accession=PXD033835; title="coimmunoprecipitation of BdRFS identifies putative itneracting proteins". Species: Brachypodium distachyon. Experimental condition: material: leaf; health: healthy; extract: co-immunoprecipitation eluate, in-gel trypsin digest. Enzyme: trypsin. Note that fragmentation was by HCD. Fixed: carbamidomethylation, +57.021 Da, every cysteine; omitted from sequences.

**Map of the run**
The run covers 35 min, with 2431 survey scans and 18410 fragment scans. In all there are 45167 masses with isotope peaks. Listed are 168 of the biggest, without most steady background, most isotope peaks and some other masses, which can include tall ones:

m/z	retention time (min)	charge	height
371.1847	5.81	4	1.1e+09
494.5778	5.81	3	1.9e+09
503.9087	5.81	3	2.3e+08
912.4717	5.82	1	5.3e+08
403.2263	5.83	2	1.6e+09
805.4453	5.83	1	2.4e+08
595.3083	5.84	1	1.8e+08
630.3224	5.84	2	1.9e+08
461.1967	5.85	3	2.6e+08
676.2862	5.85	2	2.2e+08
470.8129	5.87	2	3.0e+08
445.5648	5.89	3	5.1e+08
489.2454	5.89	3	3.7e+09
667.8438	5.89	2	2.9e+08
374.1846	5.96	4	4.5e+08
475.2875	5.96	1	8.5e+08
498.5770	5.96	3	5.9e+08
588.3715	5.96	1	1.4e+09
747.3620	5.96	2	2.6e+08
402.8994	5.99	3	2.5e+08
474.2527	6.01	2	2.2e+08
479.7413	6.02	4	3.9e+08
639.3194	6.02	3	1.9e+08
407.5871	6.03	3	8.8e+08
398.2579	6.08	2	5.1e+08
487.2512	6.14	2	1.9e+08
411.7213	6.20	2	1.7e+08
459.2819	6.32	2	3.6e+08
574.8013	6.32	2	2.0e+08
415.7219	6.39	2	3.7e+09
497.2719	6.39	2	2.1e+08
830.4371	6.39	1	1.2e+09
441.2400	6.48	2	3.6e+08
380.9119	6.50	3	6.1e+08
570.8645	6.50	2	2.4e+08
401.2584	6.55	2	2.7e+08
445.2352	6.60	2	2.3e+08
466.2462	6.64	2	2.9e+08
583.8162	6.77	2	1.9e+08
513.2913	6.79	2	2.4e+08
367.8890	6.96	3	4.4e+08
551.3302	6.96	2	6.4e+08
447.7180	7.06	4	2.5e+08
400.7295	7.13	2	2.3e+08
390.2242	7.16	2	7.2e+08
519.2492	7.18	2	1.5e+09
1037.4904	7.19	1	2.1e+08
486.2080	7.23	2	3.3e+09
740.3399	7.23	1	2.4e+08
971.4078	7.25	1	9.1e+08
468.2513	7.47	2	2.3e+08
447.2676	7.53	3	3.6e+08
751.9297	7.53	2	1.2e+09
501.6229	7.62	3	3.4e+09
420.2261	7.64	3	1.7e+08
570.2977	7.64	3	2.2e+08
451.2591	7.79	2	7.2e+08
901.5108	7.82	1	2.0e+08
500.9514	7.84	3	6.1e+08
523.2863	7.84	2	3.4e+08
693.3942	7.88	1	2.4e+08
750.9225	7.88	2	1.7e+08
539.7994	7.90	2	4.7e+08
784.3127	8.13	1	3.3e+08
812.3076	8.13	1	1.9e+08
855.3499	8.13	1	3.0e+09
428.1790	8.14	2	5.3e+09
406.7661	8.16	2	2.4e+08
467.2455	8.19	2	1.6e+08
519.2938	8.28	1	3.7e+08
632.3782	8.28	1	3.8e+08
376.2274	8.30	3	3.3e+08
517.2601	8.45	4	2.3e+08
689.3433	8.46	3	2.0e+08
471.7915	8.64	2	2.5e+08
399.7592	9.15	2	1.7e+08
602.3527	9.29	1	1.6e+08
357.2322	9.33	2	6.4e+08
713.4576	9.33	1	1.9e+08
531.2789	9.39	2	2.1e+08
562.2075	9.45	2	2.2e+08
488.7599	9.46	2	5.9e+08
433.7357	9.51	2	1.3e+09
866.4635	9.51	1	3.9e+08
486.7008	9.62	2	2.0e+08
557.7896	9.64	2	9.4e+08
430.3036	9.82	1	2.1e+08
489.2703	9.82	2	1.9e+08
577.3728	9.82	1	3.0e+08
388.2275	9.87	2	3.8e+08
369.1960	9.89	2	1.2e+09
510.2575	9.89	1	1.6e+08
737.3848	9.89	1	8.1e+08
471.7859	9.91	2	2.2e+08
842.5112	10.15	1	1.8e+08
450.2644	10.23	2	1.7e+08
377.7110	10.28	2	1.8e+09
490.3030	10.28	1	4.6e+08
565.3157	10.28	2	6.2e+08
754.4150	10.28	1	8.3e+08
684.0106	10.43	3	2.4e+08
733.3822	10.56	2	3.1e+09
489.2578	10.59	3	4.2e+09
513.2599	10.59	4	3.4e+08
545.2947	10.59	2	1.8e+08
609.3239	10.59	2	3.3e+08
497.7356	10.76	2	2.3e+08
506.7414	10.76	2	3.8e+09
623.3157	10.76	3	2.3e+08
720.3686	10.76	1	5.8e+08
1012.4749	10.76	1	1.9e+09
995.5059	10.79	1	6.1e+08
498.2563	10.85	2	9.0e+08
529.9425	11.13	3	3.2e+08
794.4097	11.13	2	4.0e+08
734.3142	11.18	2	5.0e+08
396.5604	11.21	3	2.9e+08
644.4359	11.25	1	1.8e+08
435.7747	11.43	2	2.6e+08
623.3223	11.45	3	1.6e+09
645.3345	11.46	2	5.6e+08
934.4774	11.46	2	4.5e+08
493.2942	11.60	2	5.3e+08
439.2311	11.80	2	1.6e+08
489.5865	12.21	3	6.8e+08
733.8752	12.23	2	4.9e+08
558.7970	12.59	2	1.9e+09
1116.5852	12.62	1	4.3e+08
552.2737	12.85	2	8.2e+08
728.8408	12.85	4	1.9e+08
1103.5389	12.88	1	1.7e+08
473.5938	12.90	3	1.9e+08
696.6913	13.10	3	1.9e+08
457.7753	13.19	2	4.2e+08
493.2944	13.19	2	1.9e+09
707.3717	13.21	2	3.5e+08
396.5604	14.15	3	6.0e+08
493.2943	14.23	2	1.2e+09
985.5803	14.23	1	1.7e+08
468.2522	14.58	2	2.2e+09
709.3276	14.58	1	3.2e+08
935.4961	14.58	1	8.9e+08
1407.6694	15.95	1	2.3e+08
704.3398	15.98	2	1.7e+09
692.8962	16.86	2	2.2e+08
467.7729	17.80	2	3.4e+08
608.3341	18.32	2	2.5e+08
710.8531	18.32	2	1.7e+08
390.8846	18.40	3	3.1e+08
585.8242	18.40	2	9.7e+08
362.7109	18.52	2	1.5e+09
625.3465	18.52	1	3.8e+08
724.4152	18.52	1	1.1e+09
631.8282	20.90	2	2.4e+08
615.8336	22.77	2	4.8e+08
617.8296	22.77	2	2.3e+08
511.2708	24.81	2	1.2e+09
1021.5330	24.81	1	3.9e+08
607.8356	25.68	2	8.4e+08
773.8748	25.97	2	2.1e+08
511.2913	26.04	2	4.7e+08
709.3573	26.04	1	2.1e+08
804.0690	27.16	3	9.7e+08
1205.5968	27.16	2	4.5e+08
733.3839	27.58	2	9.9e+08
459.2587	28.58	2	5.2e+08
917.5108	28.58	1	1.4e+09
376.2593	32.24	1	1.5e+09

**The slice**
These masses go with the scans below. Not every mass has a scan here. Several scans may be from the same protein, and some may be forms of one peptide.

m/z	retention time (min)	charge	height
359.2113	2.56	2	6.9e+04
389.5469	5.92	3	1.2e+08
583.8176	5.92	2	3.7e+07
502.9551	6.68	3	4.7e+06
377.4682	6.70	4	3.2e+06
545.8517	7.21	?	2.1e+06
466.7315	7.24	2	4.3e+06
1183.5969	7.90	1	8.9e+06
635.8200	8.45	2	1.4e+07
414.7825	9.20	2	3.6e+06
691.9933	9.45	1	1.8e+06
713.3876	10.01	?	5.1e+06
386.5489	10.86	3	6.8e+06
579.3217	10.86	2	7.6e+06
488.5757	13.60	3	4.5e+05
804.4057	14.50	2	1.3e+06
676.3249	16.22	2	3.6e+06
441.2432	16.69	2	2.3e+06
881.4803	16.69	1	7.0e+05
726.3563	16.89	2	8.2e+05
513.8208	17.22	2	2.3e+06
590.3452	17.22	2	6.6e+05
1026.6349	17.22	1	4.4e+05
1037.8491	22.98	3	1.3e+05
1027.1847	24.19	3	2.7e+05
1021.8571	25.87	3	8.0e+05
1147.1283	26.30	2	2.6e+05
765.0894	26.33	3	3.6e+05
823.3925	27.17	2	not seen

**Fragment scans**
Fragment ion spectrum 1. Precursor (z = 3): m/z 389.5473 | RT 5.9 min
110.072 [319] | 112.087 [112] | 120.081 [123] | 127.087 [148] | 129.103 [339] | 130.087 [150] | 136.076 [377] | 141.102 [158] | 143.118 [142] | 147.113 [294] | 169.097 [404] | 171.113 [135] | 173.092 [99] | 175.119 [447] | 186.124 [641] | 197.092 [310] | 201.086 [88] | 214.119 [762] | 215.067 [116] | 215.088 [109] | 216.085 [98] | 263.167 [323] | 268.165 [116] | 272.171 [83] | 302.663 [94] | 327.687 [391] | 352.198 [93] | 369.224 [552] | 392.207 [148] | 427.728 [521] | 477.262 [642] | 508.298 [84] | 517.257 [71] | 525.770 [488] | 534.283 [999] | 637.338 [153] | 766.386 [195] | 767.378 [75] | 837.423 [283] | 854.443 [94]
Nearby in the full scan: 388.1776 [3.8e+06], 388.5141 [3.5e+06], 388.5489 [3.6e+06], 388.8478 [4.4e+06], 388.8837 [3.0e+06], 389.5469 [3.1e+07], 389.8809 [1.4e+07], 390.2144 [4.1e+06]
Fragment assignments: [(175.119, "y1"), (272.171, "y2"), (369.224, "y3"), (263.167, "y4++"), (327.687, "y5++"), (392.207, "y6++"), (854.443, "y7"), (427.728, "y7++"), (477.262, "y8++"), (534.283, "y9++"), (214.119, "b2"), (352.198, "y3-NH3"), (508.298, "y4-NH3"), (637.338, "y5-NH3"), (766.386, "y6-NH3"), (837.423, "y7-NH3"), (525.770, "y9-NH3++"), (197.092, "b2-NH3"), (186.124, "a2"), (143.118, "internal-VA-CO"), (171.113, "internal-VA"), (173.092, "internal-AE-CO"), (201.086, "internal-AE"), (112.087, "immonium R-NH3")]
Ranked matches:
* VNVAEERPPR [99%]

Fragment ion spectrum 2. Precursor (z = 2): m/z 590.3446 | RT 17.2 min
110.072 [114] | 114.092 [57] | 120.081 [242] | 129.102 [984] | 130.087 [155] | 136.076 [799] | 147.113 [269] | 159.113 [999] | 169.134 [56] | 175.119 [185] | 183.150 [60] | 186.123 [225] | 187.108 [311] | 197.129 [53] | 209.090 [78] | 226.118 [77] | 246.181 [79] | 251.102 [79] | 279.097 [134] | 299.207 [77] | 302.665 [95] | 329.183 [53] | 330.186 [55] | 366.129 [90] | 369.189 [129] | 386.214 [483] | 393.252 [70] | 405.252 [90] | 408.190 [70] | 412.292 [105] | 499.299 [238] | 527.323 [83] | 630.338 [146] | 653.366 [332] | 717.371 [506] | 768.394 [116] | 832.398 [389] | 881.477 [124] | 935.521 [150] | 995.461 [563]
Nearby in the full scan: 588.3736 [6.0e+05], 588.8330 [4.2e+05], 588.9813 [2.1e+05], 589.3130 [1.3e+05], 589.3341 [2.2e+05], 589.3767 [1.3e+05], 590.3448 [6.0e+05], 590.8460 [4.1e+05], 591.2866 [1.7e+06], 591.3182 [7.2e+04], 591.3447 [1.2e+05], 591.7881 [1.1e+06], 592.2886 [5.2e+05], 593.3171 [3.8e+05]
Fragment assignments: [(147.113, "y1"), (246.181, "y2"), (393.252, "y3"), (653.366, "y5"), (768.394, "y6"), (881.477, "y7"), (299.207, "b3"), (412.292, "b4"), (527.323, "b5"), (129.102, "y1-H2O"), (130.087, "y1-NH3"), (408.190, "internal-PYF"), (120.081, "immonium F"), (136.076, "immonium Y")]
Ranked matches:
* LGKIDPYFVK [99%]
Likely also present: SVYDSMLPNR, 2+, precursor 591.29. Ions: y1 175.119, b2 187.108, y3 386.214, y4 499.299, y5 630.338, y6 717.371, y7 832.398, y8 995.461

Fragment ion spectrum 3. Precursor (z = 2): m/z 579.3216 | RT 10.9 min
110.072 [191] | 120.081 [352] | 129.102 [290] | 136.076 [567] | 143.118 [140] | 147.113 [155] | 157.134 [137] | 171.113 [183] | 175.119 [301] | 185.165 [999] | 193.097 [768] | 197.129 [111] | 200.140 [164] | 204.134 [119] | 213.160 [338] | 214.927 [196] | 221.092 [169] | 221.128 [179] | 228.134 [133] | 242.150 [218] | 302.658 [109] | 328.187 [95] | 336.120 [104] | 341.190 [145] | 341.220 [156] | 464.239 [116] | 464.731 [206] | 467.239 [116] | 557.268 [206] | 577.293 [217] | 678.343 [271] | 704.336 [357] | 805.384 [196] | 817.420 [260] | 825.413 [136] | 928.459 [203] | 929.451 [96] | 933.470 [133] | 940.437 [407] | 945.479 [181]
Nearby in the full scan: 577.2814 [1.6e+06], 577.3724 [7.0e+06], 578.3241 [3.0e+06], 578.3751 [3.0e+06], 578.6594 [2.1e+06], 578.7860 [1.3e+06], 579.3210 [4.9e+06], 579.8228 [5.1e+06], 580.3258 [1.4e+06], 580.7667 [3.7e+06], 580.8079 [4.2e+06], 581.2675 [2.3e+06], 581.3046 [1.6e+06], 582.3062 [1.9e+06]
Fragment assignments: [(147.113, "y1"), (204.134, "y2"), (341.190, "y3"), (557.268, "y5"), (704.336, "y6"), (817.420, "y7"), (945.479, "y8"), (213.160, "b2"), (341.220, "b3"), (129.102, "y1-H2O"), (928.459, "y8-NH3"), (464.239, "y8-H2O++"), (464.731, "y8-NH3++"), (185.165, "a2"), (200.140, "internal-VQ-CO"), (228.134, "internal-VQ"), (242.150, "internal-QL"), (110.072, "immonium H"), (120.081, "immonium F")]
Ranked matches:
* LVQLFSEHGK [99%]

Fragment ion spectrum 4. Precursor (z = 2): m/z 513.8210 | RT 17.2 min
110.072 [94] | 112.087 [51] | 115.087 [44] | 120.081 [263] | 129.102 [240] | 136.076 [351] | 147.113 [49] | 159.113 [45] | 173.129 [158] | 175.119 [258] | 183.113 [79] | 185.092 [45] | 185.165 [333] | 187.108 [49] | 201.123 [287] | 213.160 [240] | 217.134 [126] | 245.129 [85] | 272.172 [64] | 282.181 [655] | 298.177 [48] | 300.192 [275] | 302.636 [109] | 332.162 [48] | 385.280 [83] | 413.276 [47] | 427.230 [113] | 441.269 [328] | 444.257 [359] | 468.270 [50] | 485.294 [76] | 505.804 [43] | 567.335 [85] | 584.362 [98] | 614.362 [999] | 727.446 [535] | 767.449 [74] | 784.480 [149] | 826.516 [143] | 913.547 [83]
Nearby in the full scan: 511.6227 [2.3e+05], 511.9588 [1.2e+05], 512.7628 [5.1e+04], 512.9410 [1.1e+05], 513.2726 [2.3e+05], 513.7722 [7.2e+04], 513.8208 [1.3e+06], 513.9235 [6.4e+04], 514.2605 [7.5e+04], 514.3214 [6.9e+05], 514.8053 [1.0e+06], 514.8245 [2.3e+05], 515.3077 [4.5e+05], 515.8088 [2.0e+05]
Fragment assignments: [(175.119, "y1"), (444.257, "y4"), (614.362, "y6"), (727.446, "y7"), (826.516, "y8"), (913.547, "y9"), (201.123, "b2"), (300.192, "b3"), (413.276, "b4"), (427.230, "y4-NH3"), (183.113, "b2-H2O"), (282.181, "b3-H2O"), (173.129, "a2"), (385.280, "a4"), (159.113, "internal-SV-CO"), (185.165, "internal-VI-CO"), (187.108, "internal-SV"), (213.160, "internal-VI"), (112.087, "immonium R-NH3")]
Ranked matches:
* LSVIVAPTAR [99%]

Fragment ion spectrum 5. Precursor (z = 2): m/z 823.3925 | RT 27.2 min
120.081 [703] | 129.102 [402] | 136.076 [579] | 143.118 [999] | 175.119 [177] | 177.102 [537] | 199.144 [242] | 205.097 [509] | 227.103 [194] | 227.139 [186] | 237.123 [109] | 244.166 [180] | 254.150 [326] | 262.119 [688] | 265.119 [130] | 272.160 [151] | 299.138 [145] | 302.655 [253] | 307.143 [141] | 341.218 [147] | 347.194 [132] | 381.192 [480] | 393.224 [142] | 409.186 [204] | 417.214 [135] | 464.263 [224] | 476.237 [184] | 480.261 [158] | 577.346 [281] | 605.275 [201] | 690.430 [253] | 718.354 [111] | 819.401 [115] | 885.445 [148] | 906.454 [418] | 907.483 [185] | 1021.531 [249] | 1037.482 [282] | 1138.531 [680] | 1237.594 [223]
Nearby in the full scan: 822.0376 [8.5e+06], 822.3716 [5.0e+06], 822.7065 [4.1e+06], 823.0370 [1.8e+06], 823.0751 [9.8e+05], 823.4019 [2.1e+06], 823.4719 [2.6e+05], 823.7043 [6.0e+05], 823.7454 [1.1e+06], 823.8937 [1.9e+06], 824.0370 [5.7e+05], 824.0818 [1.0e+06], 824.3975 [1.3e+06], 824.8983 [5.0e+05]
Fragment assignments: [(347.194, "y3"), (476.237, "y4"), (605.275, "y5"), (718.354, "y6"), (819.401, "y7"), (906.454, "y8"), (1037.482, "y9"), (1138.531, "y10"), (1237.594, "y11"), (205.097, "b2"), (262.119, "b3"), (409.186, "b4"), (129.102, "y1-H2O"), (177.102, "a2"), (381.192, "a4"), (120.081, "immonium F")]
Ranked matches:
* GFGFVTMSTIEEAEK [99%]

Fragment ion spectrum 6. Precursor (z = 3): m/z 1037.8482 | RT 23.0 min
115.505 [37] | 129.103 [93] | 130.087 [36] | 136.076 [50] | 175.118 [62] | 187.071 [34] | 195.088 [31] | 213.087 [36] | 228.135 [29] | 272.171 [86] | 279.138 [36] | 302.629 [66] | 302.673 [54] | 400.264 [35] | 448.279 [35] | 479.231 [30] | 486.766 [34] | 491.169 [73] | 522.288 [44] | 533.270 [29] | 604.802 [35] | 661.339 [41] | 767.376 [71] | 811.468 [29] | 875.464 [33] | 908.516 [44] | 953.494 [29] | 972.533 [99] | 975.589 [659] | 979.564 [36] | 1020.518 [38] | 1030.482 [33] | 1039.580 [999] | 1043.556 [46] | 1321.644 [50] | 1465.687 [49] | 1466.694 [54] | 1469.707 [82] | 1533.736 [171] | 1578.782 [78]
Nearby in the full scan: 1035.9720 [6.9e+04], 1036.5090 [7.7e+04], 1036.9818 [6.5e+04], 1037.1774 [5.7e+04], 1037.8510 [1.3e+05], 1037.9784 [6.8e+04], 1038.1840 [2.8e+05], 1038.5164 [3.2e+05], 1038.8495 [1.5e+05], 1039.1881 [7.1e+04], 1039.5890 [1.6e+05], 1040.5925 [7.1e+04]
Fragment assignments: [(175.118, "y1"), (272.171, "y2"), (400.264, "y3"), (875.464, "y7"), (972.533, "y8"), (486.766, "y8++"), (1043.556, "y9"), (522.288, "y9++"), (1321.644, "y11"), (661.339, "y11++"), (1533.736, "y13"), (767.376, "y13++"), (187.071, "b2"), (1020.518, "b11"), (1465.687, "b14"), (1578.782, "b15"), (979.564, "y9-CH4SO"), (136.076, "immonium Y"), (1466.694, "b14 13C")]
Ranked matches:
* EGAPTAVSHGLW[Dioxidation]LNIPDYDAPTQM[Oxidation]VKPR [35%]
* another sequence or form [65%]

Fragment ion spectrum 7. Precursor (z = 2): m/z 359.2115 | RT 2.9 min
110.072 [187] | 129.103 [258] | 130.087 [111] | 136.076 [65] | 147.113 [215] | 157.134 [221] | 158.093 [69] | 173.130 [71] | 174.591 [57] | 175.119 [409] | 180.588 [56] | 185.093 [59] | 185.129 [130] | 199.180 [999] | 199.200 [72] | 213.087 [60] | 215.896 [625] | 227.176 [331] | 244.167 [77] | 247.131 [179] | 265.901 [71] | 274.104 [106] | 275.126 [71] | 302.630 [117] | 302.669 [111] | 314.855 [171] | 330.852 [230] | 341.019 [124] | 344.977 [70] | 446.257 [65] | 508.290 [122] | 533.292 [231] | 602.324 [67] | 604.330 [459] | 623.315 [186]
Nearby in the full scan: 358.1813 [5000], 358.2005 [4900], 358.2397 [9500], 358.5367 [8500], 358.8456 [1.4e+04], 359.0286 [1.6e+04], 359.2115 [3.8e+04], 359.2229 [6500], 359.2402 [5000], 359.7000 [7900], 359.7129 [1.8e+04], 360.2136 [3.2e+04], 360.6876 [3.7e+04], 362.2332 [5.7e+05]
Fragment assignments: [(147.113, "y1"), (446.257, "y4"), (533.292, "y5"), (604.330, "y6"), (302.669, "y6++"), (185.129, "b2"), (129.103, "y1-H2O"), (130.087, "y1-NH3"), (157.134, "a2"), (244.167, "a3"), (274.104, "internal-SEG")]
Ranked matches:
* IASEGLK [65%]
* another sequence or form [35%]

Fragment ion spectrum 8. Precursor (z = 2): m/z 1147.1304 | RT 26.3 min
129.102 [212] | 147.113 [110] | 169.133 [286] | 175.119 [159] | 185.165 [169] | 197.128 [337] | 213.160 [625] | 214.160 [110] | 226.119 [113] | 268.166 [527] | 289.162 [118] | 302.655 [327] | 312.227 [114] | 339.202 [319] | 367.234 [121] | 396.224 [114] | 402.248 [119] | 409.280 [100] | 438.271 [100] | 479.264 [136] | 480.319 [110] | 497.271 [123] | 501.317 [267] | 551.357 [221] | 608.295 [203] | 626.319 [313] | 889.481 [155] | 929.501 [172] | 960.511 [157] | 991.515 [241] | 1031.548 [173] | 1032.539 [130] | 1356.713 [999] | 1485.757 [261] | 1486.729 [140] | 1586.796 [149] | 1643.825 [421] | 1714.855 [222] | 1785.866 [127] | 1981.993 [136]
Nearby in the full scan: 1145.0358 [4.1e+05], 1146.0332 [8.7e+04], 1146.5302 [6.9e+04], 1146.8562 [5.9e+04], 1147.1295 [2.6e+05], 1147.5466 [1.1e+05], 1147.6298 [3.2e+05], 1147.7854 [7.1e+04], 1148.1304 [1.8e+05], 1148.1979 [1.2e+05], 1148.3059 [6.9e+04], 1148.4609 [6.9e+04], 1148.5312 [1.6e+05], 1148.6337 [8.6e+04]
Fragment assignments: [(175.119, "y1"), (289.162, "y2"), (402.248, "y3"), (501.317, "y4"), (889.481, "y8"), (960.511, "y9"), (1031.548, "y10"), (1356.713, "y13"), (1485.757, "y14"), (1586.796, "y15"), (1643.825, "y16"), (1714.855, "y17"), (1981.993, "y20"), (991.515, "y20++"), (213.160, "b2"), (312.227, "b3"), (409.280, "b4"), (1032.539, "y21-NH3++"), (185.165, "a2"), (169.133, "internal-VP-CO"), (197.128, "internal-VP"), (268.166, "internal-PVA"), (339.202, "internal-PVAA"), (367.234, "internal-VPVA"), (396.224, "internal-PVAAG"), (497.271, "internal-PVAAGT")]
Ranked matches:
* VLVPVAAGTEPVEAATTADVLNR [98%]

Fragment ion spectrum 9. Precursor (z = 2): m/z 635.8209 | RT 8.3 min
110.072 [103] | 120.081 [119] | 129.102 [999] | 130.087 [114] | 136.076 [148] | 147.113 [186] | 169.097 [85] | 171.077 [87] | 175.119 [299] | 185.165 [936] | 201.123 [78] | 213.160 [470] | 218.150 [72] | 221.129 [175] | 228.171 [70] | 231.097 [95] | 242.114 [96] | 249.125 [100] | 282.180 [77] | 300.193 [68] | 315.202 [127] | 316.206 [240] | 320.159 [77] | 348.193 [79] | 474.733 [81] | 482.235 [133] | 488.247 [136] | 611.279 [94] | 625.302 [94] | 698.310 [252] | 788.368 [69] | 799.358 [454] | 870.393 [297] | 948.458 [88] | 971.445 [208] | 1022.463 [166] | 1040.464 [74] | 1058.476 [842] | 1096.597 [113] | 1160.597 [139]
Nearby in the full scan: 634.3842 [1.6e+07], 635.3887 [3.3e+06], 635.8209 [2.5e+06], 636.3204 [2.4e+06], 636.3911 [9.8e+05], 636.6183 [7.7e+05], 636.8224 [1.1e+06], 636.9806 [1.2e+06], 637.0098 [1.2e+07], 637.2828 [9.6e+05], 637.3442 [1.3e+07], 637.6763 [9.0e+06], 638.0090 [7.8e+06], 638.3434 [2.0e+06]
Fragment assignments: [(175.119, "y1"), (482.235, "y4"), (611.279, "y5"), (698.310, "y6"), (799.358, "y7"), (870.393, "y8"), (971.445, "y9"), (1058.476, "y10"), (213.160, "b2"), (300.193, "b3"), (1040.464, "y10-H2O"), (282.180, "b3-H2O"), (185.165, "a2"), (201.123, "internal-LS"), (136.076, "immonium Y")]
Ranked matches:
* VLSTATSEYSGR [99%]

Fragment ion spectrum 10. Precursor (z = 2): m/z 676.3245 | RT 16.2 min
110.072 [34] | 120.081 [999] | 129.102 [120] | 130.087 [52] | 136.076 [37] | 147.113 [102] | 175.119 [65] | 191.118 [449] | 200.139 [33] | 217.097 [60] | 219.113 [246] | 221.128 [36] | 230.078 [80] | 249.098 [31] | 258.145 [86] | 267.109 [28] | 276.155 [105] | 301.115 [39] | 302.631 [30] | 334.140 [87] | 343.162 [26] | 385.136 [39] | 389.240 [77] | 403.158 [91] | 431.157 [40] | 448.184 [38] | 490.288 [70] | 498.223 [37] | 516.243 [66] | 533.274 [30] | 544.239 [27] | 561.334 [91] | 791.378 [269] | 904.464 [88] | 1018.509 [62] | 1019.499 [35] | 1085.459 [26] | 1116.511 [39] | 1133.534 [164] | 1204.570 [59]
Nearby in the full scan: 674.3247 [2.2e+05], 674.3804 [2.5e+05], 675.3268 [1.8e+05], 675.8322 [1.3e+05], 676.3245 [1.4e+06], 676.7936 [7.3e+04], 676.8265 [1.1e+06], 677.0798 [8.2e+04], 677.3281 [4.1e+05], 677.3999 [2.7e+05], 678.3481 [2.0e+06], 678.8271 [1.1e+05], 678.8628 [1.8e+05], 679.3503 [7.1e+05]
Fragment assignments: [(147.113, "y1"), (276.155, "y2"), (389.240, "y3"), (490.288, "y4"), (791.378, "y7"), (904.464, "y8"), (1018.509, "y9"), (1133.534, "y10"), (1204.570, "y11"), (219.113, "b2"), (334.140, "b3"), (448.184, "b4"), (129.102, "y1-H2O"), (130.087, "y1-NH3"), (258.145, "y2-H2O"), (1116.511, "y10-NH3"), (431.157, "b4-NH3"), (544.239, "b5-NH3"), (191.118, "a2"), (230.078, "internal-DN"), (301.115, "internal-ADN"), (343.162, "internal-DNL"), (120.081, "immonium F")]
Ranked matches:
* FADNLDDATIEK [99%]

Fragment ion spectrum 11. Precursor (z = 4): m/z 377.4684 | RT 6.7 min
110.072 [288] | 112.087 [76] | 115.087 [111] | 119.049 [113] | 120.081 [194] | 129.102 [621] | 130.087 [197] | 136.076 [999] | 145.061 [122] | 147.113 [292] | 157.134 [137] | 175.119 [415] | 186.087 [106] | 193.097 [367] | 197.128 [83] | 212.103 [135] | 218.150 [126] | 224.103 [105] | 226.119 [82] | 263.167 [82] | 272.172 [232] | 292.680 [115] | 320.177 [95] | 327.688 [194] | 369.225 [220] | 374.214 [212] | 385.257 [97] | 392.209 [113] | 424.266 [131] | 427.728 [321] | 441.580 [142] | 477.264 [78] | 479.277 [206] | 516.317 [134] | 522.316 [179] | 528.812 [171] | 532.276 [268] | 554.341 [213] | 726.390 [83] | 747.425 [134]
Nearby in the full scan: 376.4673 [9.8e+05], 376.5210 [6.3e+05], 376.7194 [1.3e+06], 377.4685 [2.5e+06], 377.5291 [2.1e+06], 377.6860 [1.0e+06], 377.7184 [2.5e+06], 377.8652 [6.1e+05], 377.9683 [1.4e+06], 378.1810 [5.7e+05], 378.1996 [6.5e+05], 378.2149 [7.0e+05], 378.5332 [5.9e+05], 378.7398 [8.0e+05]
Against scan 1, the neutral mass is about 340.22 Da heavier. Recurring here: scan 1's y1, y2, y3, y4++, y5++, y6++, y7++ and y8++. Moved by the same mass: that scan's b2 to 554.341 (b5 here).
Fragment assignments: [(175.119, "y1"), (272.172, "y2"), (369.225, "y3"), (263.167, "y4++"), (327.688, "y5++"), (392.209, "y6++"), (427.728, "y7++"), (477.264, "y8++"), (441.580, "y11+++"), (479.277, "y12+++"), (554.341, "b5"), (157.134, "a2"), (112.087, "immonium R-NH3")]
Ranked matches:
* ALRVNVAEERPPR [99%]

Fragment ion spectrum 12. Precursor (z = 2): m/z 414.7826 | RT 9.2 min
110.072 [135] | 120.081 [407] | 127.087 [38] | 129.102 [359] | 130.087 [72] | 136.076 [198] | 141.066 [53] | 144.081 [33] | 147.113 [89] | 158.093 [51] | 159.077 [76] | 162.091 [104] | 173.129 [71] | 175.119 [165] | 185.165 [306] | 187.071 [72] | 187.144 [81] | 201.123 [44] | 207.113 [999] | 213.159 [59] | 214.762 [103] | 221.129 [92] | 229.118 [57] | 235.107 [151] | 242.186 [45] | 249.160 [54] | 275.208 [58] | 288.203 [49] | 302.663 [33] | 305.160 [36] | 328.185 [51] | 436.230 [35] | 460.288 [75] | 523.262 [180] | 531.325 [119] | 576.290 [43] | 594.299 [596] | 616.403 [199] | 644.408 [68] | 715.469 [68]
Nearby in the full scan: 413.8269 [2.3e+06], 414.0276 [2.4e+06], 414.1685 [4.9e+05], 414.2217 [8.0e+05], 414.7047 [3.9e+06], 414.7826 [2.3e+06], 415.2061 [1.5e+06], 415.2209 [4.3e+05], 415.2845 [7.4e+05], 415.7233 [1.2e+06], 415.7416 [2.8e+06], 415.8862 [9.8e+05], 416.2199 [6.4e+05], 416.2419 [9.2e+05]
Fragment assignments: [(147.113, "y1"), (275.208, "y2"), (616.403, "y5"), (715.469, "y6"), (213.159, "b2"), (328.185, "b3"), (129.102, "y1-H2O"), (130.087, "y1-NH3"), (185.165, "a2")]
Ranked matches:
* LVDLLKK [95%]

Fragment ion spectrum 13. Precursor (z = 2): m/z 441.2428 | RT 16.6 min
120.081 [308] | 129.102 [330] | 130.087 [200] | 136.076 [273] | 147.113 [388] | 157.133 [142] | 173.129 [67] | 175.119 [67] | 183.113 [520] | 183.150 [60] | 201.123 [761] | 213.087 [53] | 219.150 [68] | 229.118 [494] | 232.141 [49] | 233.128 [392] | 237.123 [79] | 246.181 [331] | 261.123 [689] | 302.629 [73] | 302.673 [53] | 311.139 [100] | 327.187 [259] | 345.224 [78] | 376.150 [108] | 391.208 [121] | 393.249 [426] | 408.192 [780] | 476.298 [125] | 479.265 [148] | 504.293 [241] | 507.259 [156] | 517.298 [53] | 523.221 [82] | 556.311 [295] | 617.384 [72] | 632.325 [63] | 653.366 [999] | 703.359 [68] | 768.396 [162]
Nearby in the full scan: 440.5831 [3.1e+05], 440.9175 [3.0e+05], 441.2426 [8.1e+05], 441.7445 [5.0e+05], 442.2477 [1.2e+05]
Relative to scan 2, the neutral mass is about 298.20 Da lighter. Recurring here: that scan's y1, y2, y3, y5 and y6. Moved by the same mass: that scan's b5 to 229.118 (b2 here).
Fragment assignments: [(147.113, "y1"), (246.181, "y2"), (393.249, "y3"), (556.311, "y4"), (653.366, "y5"), (327.187, "y5++"), (768.396, "y6"), (229.118, "b2"), (129.102, "y1-H2O"), (130.087, "y1-NH3"), (201.123, "a2"), (213.087, "internal-DP"), (233.128, "internal-PY-CO"), (261.123, "internal-PY"), (311.139, "internal-YF"), (376.150, "internal-DPY"), (408.192, "internal-PYF"), (507.259, "internal-PYFV"), (523.221, "internal-DPYF"), (120.081, "immonium F"), (136.076, "immonium Y")]
Ranked matches:
* IDPYFVK [99%]

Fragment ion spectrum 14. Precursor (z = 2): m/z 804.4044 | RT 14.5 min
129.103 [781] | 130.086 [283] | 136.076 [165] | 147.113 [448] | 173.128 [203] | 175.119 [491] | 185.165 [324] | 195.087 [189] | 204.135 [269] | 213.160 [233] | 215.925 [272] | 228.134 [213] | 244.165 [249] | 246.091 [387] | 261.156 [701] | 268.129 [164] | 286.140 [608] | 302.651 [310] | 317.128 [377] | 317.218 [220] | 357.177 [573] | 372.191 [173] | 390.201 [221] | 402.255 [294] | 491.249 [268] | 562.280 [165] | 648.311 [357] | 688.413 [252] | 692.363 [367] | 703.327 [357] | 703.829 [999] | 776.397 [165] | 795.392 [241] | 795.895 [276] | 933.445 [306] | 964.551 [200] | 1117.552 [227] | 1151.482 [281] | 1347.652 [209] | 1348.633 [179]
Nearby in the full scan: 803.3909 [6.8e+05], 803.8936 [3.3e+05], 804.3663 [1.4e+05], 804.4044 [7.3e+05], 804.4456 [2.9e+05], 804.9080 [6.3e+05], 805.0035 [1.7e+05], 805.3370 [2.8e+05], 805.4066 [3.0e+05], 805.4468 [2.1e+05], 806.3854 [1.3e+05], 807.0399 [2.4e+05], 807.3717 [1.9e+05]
Fragment assignments: [(147.113, "y1"), (204.135, "y2"), (261.156, "y3"), (390.201, "y4"), (491.249, "y5"), (562.280, "y6"), (648.311, "b5"), (933.445, "b8"), (1117.552, "b10"), (1347.652, "b12"), (129.103, "y1-H2O"), (130.086, "y1-NH3"), (372.191, "y4-H2O"), (795.392, "precursor-H2O++"), (795.895, "precursor-NH3++"), (268.129, "internal-VGE-H2O"), (286.140, "internal-VGE")]
Ranked matches:
* RFQTDVGELATEGGK [99%]

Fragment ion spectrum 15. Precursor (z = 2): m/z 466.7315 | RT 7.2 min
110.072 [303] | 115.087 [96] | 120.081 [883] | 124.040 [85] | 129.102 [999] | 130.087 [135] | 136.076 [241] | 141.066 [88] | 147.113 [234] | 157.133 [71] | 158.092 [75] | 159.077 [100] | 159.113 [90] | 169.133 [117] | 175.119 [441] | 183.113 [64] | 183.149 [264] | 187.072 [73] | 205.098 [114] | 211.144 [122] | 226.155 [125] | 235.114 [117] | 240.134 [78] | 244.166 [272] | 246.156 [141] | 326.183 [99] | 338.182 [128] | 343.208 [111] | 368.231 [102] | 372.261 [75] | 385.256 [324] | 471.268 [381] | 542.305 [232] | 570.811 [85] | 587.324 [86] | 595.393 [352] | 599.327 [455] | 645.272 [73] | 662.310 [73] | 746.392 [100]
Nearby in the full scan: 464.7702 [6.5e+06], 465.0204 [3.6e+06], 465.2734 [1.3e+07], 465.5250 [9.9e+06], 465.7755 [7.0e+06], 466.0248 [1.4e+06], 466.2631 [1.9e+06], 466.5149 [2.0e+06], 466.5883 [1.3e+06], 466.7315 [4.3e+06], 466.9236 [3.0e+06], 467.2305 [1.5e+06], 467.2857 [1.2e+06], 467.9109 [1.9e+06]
Fragment assignments: [(175.119, "y1"), (246.156, "y2"), (343.208, "y3"), (471.268, "y5"), (542.305, "y6"), (599.327, "y7"), (746.392, "y8"), (187.072, "b2"), (158.092, "y1-NH3"), (326.183, "y3-NH3"), (159.077, "a2"), (240.134, "internal-APA"), (120.081, "immonium F")]
Ranked matches:
* ADFGAGAPAR [99%]

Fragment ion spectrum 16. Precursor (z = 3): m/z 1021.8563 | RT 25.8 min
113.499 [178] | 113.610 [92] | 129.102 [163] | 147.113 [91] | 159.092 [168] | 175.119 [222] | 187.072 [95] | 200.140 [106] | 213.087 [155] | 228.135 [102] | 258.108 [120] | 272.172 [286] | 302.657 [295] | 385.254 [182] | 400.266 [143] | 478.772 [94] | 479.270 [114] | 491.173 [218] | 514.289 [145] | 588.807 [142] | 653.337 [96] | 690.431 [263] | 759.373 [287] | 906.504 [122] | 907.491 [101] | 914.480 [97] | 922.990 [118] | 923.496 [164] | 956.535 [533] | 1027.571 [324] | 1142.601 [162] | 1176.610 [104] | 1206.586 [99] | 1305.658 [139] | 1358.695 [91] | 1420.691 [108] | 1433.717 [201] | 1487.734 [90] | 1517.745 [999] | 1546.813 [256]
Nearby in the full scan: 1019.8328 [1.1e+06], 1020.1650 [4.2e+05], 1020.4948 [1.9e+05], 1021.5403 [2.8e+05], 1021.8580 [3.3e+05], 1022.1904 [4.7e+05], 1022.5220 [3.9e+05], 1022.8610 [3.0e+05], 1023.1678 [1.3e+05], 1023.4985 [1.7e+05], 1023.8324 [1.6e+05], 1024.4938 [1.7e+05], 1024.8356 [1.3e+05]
Fragment assignments: [(175.119, "y1"), (272.172, "y2"), (400.266, "y3"), (956.535, "y8"), (478.772, "y8++"), (1027.571, "y9"), (514.289, "y9++"), (1142.601, "y10"), (1305.658, "y11"), (653.337, "y11++"), (1420.691, "y12"), (1517.745, "y13"), (759.373, "y13++"), (187.072, "b2"), (258.108, "b3"), (1206.586, "b12"), (1433.717, "b14"), (1546.813, "b15"), (200.140, "internal-LN-CO"), (213.087, "internal-PD"), (228.135, "internal-LN"), (159.092, "immonium W"), (479.270, "y8++ 13C")]
Ranked matches:
* EGAPTAVSHGLWLNIPDYDAPTQMVKPR [90%]

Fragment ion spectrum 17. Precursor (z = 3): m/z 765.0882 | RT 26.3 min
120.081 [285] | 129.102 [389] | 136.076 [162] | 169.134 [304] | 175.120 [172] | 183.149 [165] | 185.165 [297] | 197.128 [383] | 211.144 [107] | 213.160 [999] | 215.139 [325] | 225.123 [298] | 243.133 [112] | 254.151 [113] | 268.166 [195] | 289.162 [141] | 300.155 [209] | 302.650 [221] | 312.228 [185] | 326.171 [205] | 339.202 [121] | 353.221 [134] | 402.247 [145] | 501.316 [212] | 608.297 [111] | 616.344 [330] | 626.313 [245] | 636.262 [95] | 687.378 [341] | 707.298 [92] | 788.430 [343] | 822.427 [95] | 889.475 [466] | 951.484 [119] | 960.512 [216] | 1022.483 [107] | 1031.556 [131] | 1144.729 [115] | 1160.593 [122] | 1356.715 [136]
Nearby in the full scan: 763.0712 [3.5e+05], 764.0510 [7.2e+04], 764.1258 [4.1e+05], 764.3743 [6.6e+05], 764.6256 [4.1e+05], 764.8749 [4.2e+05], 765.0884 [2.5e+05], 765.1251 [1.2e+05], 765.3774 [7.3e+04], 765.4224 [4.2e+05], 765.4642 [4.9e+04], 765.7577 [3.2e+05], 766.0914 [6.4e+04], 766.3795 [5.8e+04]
The same neutral mass as scan 8, in a different charge state and at about the same time. Recurring here: that scan's y1, y2, y3, y4, y8, y9, y10 and y13.
Fragment assignments: [(175.120, "y1"), (289.162, "y2"), (402.247, "y3"), (501.316, "y4"), (616.344, "y5"), (687.378, "y6"), (788.430, "y7"), (889.475, "y8"), (960.512, "y9"), (1031.556, "y10"), (1160.593, "y11"), (1356.715, "y13"), (213.160, "b2"), (312.228, "b3"), (185.165, "a2"), (169.134, "internal-VP-CO"), (197.128, "internal-VP"), (268.166, "internal-PVA"), (300.155, "internal-VEA"), (326.171, "internal-EPV"), (339.202, "internal-PVAA")]
Ranked matches:
* VLVPVAAGTEPVEAATTADVLNR [99%]

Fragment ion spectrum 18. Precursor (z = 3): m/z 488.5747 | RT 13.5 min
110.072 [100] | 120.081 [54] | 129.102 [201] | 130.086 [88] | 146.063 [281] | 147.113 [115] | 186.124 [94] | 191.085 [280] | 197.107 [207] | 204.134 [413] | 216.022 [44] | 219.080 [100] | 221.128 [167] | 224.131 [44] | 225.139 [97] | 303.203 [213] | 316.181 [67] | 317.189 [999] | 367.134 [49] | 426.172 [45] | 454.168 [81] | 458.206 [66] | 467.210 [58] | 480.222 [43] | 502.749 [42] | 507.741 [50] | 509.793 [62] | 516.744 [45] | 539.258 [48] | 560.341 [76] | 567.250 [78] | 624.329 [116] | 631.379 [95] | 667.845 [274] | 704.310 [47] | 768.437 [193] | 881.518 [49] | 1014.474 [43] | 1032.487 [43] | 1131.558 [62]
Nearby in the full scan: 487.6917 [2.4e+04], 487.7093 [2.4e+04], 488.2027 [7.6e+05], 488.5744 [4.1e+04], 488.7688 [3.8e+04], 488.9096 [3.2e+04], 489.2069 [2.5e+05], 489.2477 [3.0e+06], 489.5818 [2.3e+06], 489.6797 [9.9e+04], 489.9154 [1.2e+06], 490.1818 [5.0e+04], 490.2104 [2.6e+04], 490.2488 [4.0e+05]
Fragment assignments: -
Ranked matches:
* TEEDRSKVDDLR with an M+1 precursor [60%]
* QRM[Oxidation]EKDIDEVGK [20%]
* another sequence or form [20%]

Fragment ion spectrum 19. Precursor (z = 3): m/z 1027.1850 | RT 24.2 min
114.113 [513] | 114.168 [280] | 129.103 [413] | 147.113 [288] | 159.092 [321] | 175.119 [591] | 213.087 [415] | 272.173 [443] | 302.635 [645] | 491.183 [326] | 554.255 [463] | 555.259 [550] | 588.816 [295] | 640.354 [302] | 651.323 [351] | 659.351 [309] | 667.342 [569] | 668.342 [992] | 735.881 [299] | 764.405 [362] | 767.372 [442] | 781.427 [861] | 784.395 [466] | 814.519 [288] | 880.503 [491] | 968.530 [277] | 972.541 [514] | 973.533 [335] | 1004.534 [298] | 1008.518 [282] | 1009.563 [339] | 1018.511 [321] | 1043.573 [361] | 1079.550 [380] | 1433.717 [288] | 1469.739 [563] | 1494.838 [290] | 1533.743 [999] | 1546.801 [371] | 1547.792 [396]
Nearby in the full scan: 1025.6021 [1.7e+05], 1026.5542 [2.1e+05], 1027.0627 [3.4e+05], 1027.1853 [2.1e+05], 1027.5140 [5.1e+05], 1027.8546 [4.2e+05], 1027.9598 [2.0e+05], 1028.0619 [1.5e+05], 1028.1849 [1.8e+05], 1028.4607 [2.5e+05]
Compared with scan 16, this peptide measures about 15.99 Da heavier. Recurring here: that scan's b14, b15, y1 and y2. Moved by the same mass, divided by the ion's charge: that scan's y8 to 972.541, y9 to 1043.573, y13 to 1533.743, y13++ to 767.372.
Fragment assignments: [(175.119, "y1"), (272.173, "y2"), (972.541, "y8"), (1043.573, "y9"), (1533.743, "y13"), (767.372, "y13++"), (1433.717, "b14"), (1546.801, "b15"), (1469.739, "y13-CH4SO"), (159.092, "immonium W"), (1547.792, "b15 13C")]
Ranked matches:
* EGAPTAVSHGLWLNIPDYDAPTQM[Oxidation]VKPR [60%]
* another sequence or form [40%]

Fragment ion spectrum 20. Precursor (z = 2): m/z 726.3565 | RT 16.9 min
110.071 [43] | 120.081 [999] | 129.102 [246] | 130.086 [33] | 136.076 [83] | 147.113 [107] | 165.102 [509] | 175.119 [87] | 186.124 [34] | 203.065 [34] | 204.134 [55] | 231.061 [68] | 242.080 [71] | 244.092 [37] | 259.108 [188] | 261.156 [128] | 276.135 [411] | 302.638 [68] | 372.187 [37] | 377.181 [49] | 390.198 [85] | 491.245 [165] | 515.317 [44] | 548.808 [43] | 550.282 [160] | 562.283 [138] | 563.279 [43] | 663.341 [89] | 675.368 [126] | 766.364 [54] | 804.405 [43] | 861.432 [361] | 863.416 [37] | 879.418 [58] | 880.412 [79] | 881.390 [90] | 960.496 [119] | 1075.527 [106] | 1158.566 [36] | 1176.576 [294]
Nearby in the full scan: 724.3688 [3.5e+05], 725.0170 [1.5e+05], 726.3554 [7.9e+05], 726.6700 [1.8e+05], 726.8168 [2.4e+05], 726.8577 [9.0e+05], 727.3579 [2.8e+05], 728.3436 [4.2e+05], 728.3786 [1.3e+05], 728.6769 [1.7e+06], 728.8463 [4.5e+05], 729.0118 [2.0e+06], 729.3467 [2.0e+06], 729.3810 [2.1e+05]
Compared with scan 14, the neutral mass is about 156.10 Da lighter. Recurring here: scan 14's y1, y2, y3, y4, y5 and y6.
Fragment assignments: [(147.113, "y1"), (204.134, "y2"), (261.156, "y3"), (390.198, "y4"), (491.245, "y5"), (562.283, "y6"), (675.368, "y7"), (804.405, "y8"), (861.432, "y9"), (960.496, "y10"), (1075.527, "y11"), (1176.576, "y12"), (276.135, "b2"), (377.181, "b3"), (129.102, "y1-H2O"), (130.086, "y1-NH3"), (186.124, "y2-H2O"), (372.187, "y4-H2O"), (1158.566, "y12-H2O"), (259.108, "b2-NH3"), (244.092, "internal-EGG"), (120.081, "immonium F")]
Ranked matches:
* FQTDVGELATEGGK [99%]

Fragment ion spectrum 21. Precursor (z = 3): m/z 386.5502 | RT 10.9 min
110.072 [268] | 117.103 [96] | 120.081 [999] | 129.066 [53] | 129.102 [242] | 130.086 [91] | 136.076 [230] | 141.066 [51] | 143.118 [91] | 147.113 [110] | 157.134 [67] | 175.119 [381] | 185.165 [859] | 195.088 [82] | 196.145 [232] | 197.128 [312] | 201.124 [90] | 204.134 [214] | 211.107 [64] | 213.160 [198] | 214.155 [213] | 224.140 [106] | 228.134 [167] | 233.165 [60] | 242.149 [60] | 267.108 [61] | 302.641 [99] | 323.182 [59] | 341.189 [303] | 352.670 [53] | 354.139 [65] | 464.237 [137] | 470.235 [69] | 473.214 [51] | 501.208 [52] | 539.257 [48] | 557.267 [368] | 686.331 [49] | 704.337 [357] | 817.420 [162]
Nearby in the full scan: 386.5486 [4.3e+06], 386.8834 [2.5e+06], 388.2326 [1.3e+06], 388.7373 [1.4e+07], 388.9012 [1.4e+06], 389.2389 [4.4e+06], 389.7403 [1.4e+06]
Same neutral mass as scan 3, in a different charge state and at about the same time. Shared peaks include scan 3's b2, y1, y2, y3, y5, y6 and y7.
Fragment assignments: [(147.113, "y1"), (204.134, "y2"), (341.189, "y3"), (470.235, "y4"), (557.267, "y5"), (704.337, "y6"), (352.670, "y6++"), (817.420, "y7"), (213.160, "b2"), (129.102, "y1-H2O"), (130.086, "y1-NH3"), (323.182, "y3-H2O"), (539.257, "y5-H2O"), (686.331, "y6-H2O"), (464.237, "y8-H2O++"), (185.165, "a2"), (195.088, "internal-HG"), (214.155, "internal-QL-CO"), (228.134, "internal-VQ"), (242.149, "internal-QL"), (267.108, "internal-EH"), (354.139, "internal-SEH"), (501.208, "internal-FSEH"), (110.072, "immonium H"), (120.081, "immonium F")]
Ranked matches:
* LVQLFSEHGK [99%]

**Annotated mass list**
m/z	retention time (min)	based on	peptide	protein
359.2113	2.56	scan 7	IASEGLK (uncertain)	-
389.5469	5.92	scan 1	VNVAEERPPR	RRM domain-containing protein (I1ISY2)
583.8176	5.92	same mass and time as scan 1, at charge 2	VNVAEERPPR	RRM domain-containing protein (I1ISY2)
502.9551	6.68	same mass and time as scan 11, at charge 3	ALRVNVAEERPPR	RRM domain-containing protein (I1ISY2)
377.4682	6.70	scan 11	ALRVNVAEERPPR	RRM domain-containing protein (I1ISY2)
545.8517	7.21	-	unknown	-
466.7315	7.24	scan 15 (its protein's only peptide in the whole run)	ADFGAGAPAR	Uncharacterized protein (I1IVH8) (rests on one peptide)
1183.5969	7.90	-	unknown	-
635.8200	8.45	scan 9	VLSTATSEYSGR	PsbP C-terminal domain-containing protein (I1ITS3)
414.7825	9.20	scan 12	LVDLLKK	DJ-1/PfpI domain-containing protein (I1HDA7)
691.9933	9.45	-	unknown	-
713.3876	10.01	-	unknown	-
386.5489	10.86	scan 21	LVQLFSEHGK	RRM domain-containing protein (I1ISY2)
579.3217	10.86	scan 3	LVQLFSEHGK	RRM domain-containing protein (I1ISY2)
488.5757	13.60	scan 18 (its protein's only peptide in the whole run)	TEEDRSKVDDLR with an M+1 precursor (uncertain)	AAA+ ATPase domain-containing protein (I1H6E7), if the peptide is right (rests on one peptide)
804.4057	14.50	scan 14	RFQTDVGELATEGGK	Translation initiation factor IF-3 (I1IDE7)
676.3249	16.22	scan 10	FADNLDDATIEK	PsbP C-terminal domain-containing protein (I1ITS3)
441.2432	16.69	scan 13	IDPYFVK	UDP-arabinopyranose mutase (I1GQE9)
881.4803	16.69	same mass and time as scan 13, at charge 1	IDPYFVK	UDP-arabinopyranose mutase (I1GQE9)
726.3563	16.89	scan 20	FQTDVGELATEGGK	Translation initiation factor IF-3 (I1IDE7)
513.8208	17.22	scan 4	LSVIVAPTAR	PsbP C-terminal domain-containing protein (I1ITS3)
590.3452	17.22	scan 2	LGKIDPYFVK	UDP-arabinopyranose mutase (I1GQE9)
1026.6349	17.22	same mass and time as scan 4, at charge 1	LSVIVAPTAR	PsbP C-terminal domain-containing protein (I1ITS3)
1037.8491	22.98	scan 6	EGAPTAVSHGLW[Dioxidation]LNIPDYDAPTQM[Oxidation]VKPR (only a guess)	UDP-arabinopyranose mutase (I1GQE9), if the peptide is right
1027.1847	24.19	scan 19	EGAPTAVSHGLWLNIPDYDAPTQM[Oxidation]VKPR (uncertain)	UDP-arabinopyranose mutase (I1GQE9), if the peptide is right
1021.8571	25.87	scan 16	EGAPTAVSHGLWLNIPDYDAPTQMVKPR	UDP-arabinopyranose mutase (I1GQE9)
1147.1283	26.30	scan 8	VLVPVAAGTEPVEAATTADVLNR	DJ-1/PfpI domain-containing protein (I1HDA7)
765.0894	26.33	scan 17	VLVPVAAGTEPVEAATTADVLNR	DJ-1/PfpI domain-containing protein (I1HDA7)
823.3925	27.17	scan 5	GFGFVTMSTIEEAEK	RRM domain-containing protein (I1ISY2)

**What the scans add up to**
- Scans 1, 3, 5, 11 and 21: 4 peptides of RRM domain-containing protein (LOC100823320, I1ISY2). These scans cover residues 159-173, 228-237 and 282-294 of its 296 residues.
- Scans 2, 13 and 16: 3 peptides of UDP-arabinopyranose mutase (LOC100838265, I1GQE9). These scans cover residues 166-193 and 327-336 of its 369 residues. Scans 6 and 19 may belong here too.
- Scans 4, 9 and 10: 3 peptides of PsbP C-terminal domain-containing protein (LOC100842804, I1ITS3). These scans cover residues 160-181 and 205-216 of its 268 residues.
- Scans 8, 12 and 17: 2 peptides of DJ-1/PfpI domain-containing protein (LOC100825193, I1HDA7). These scans cover residues 32-54 and 325-331 of its 423 residues.
- Scans 14 and 20: 2 peptides of Translation initiation factor IF-3 (LOC100826551, I1IDE7). These scans cover residues 226-240 of its 321 residues.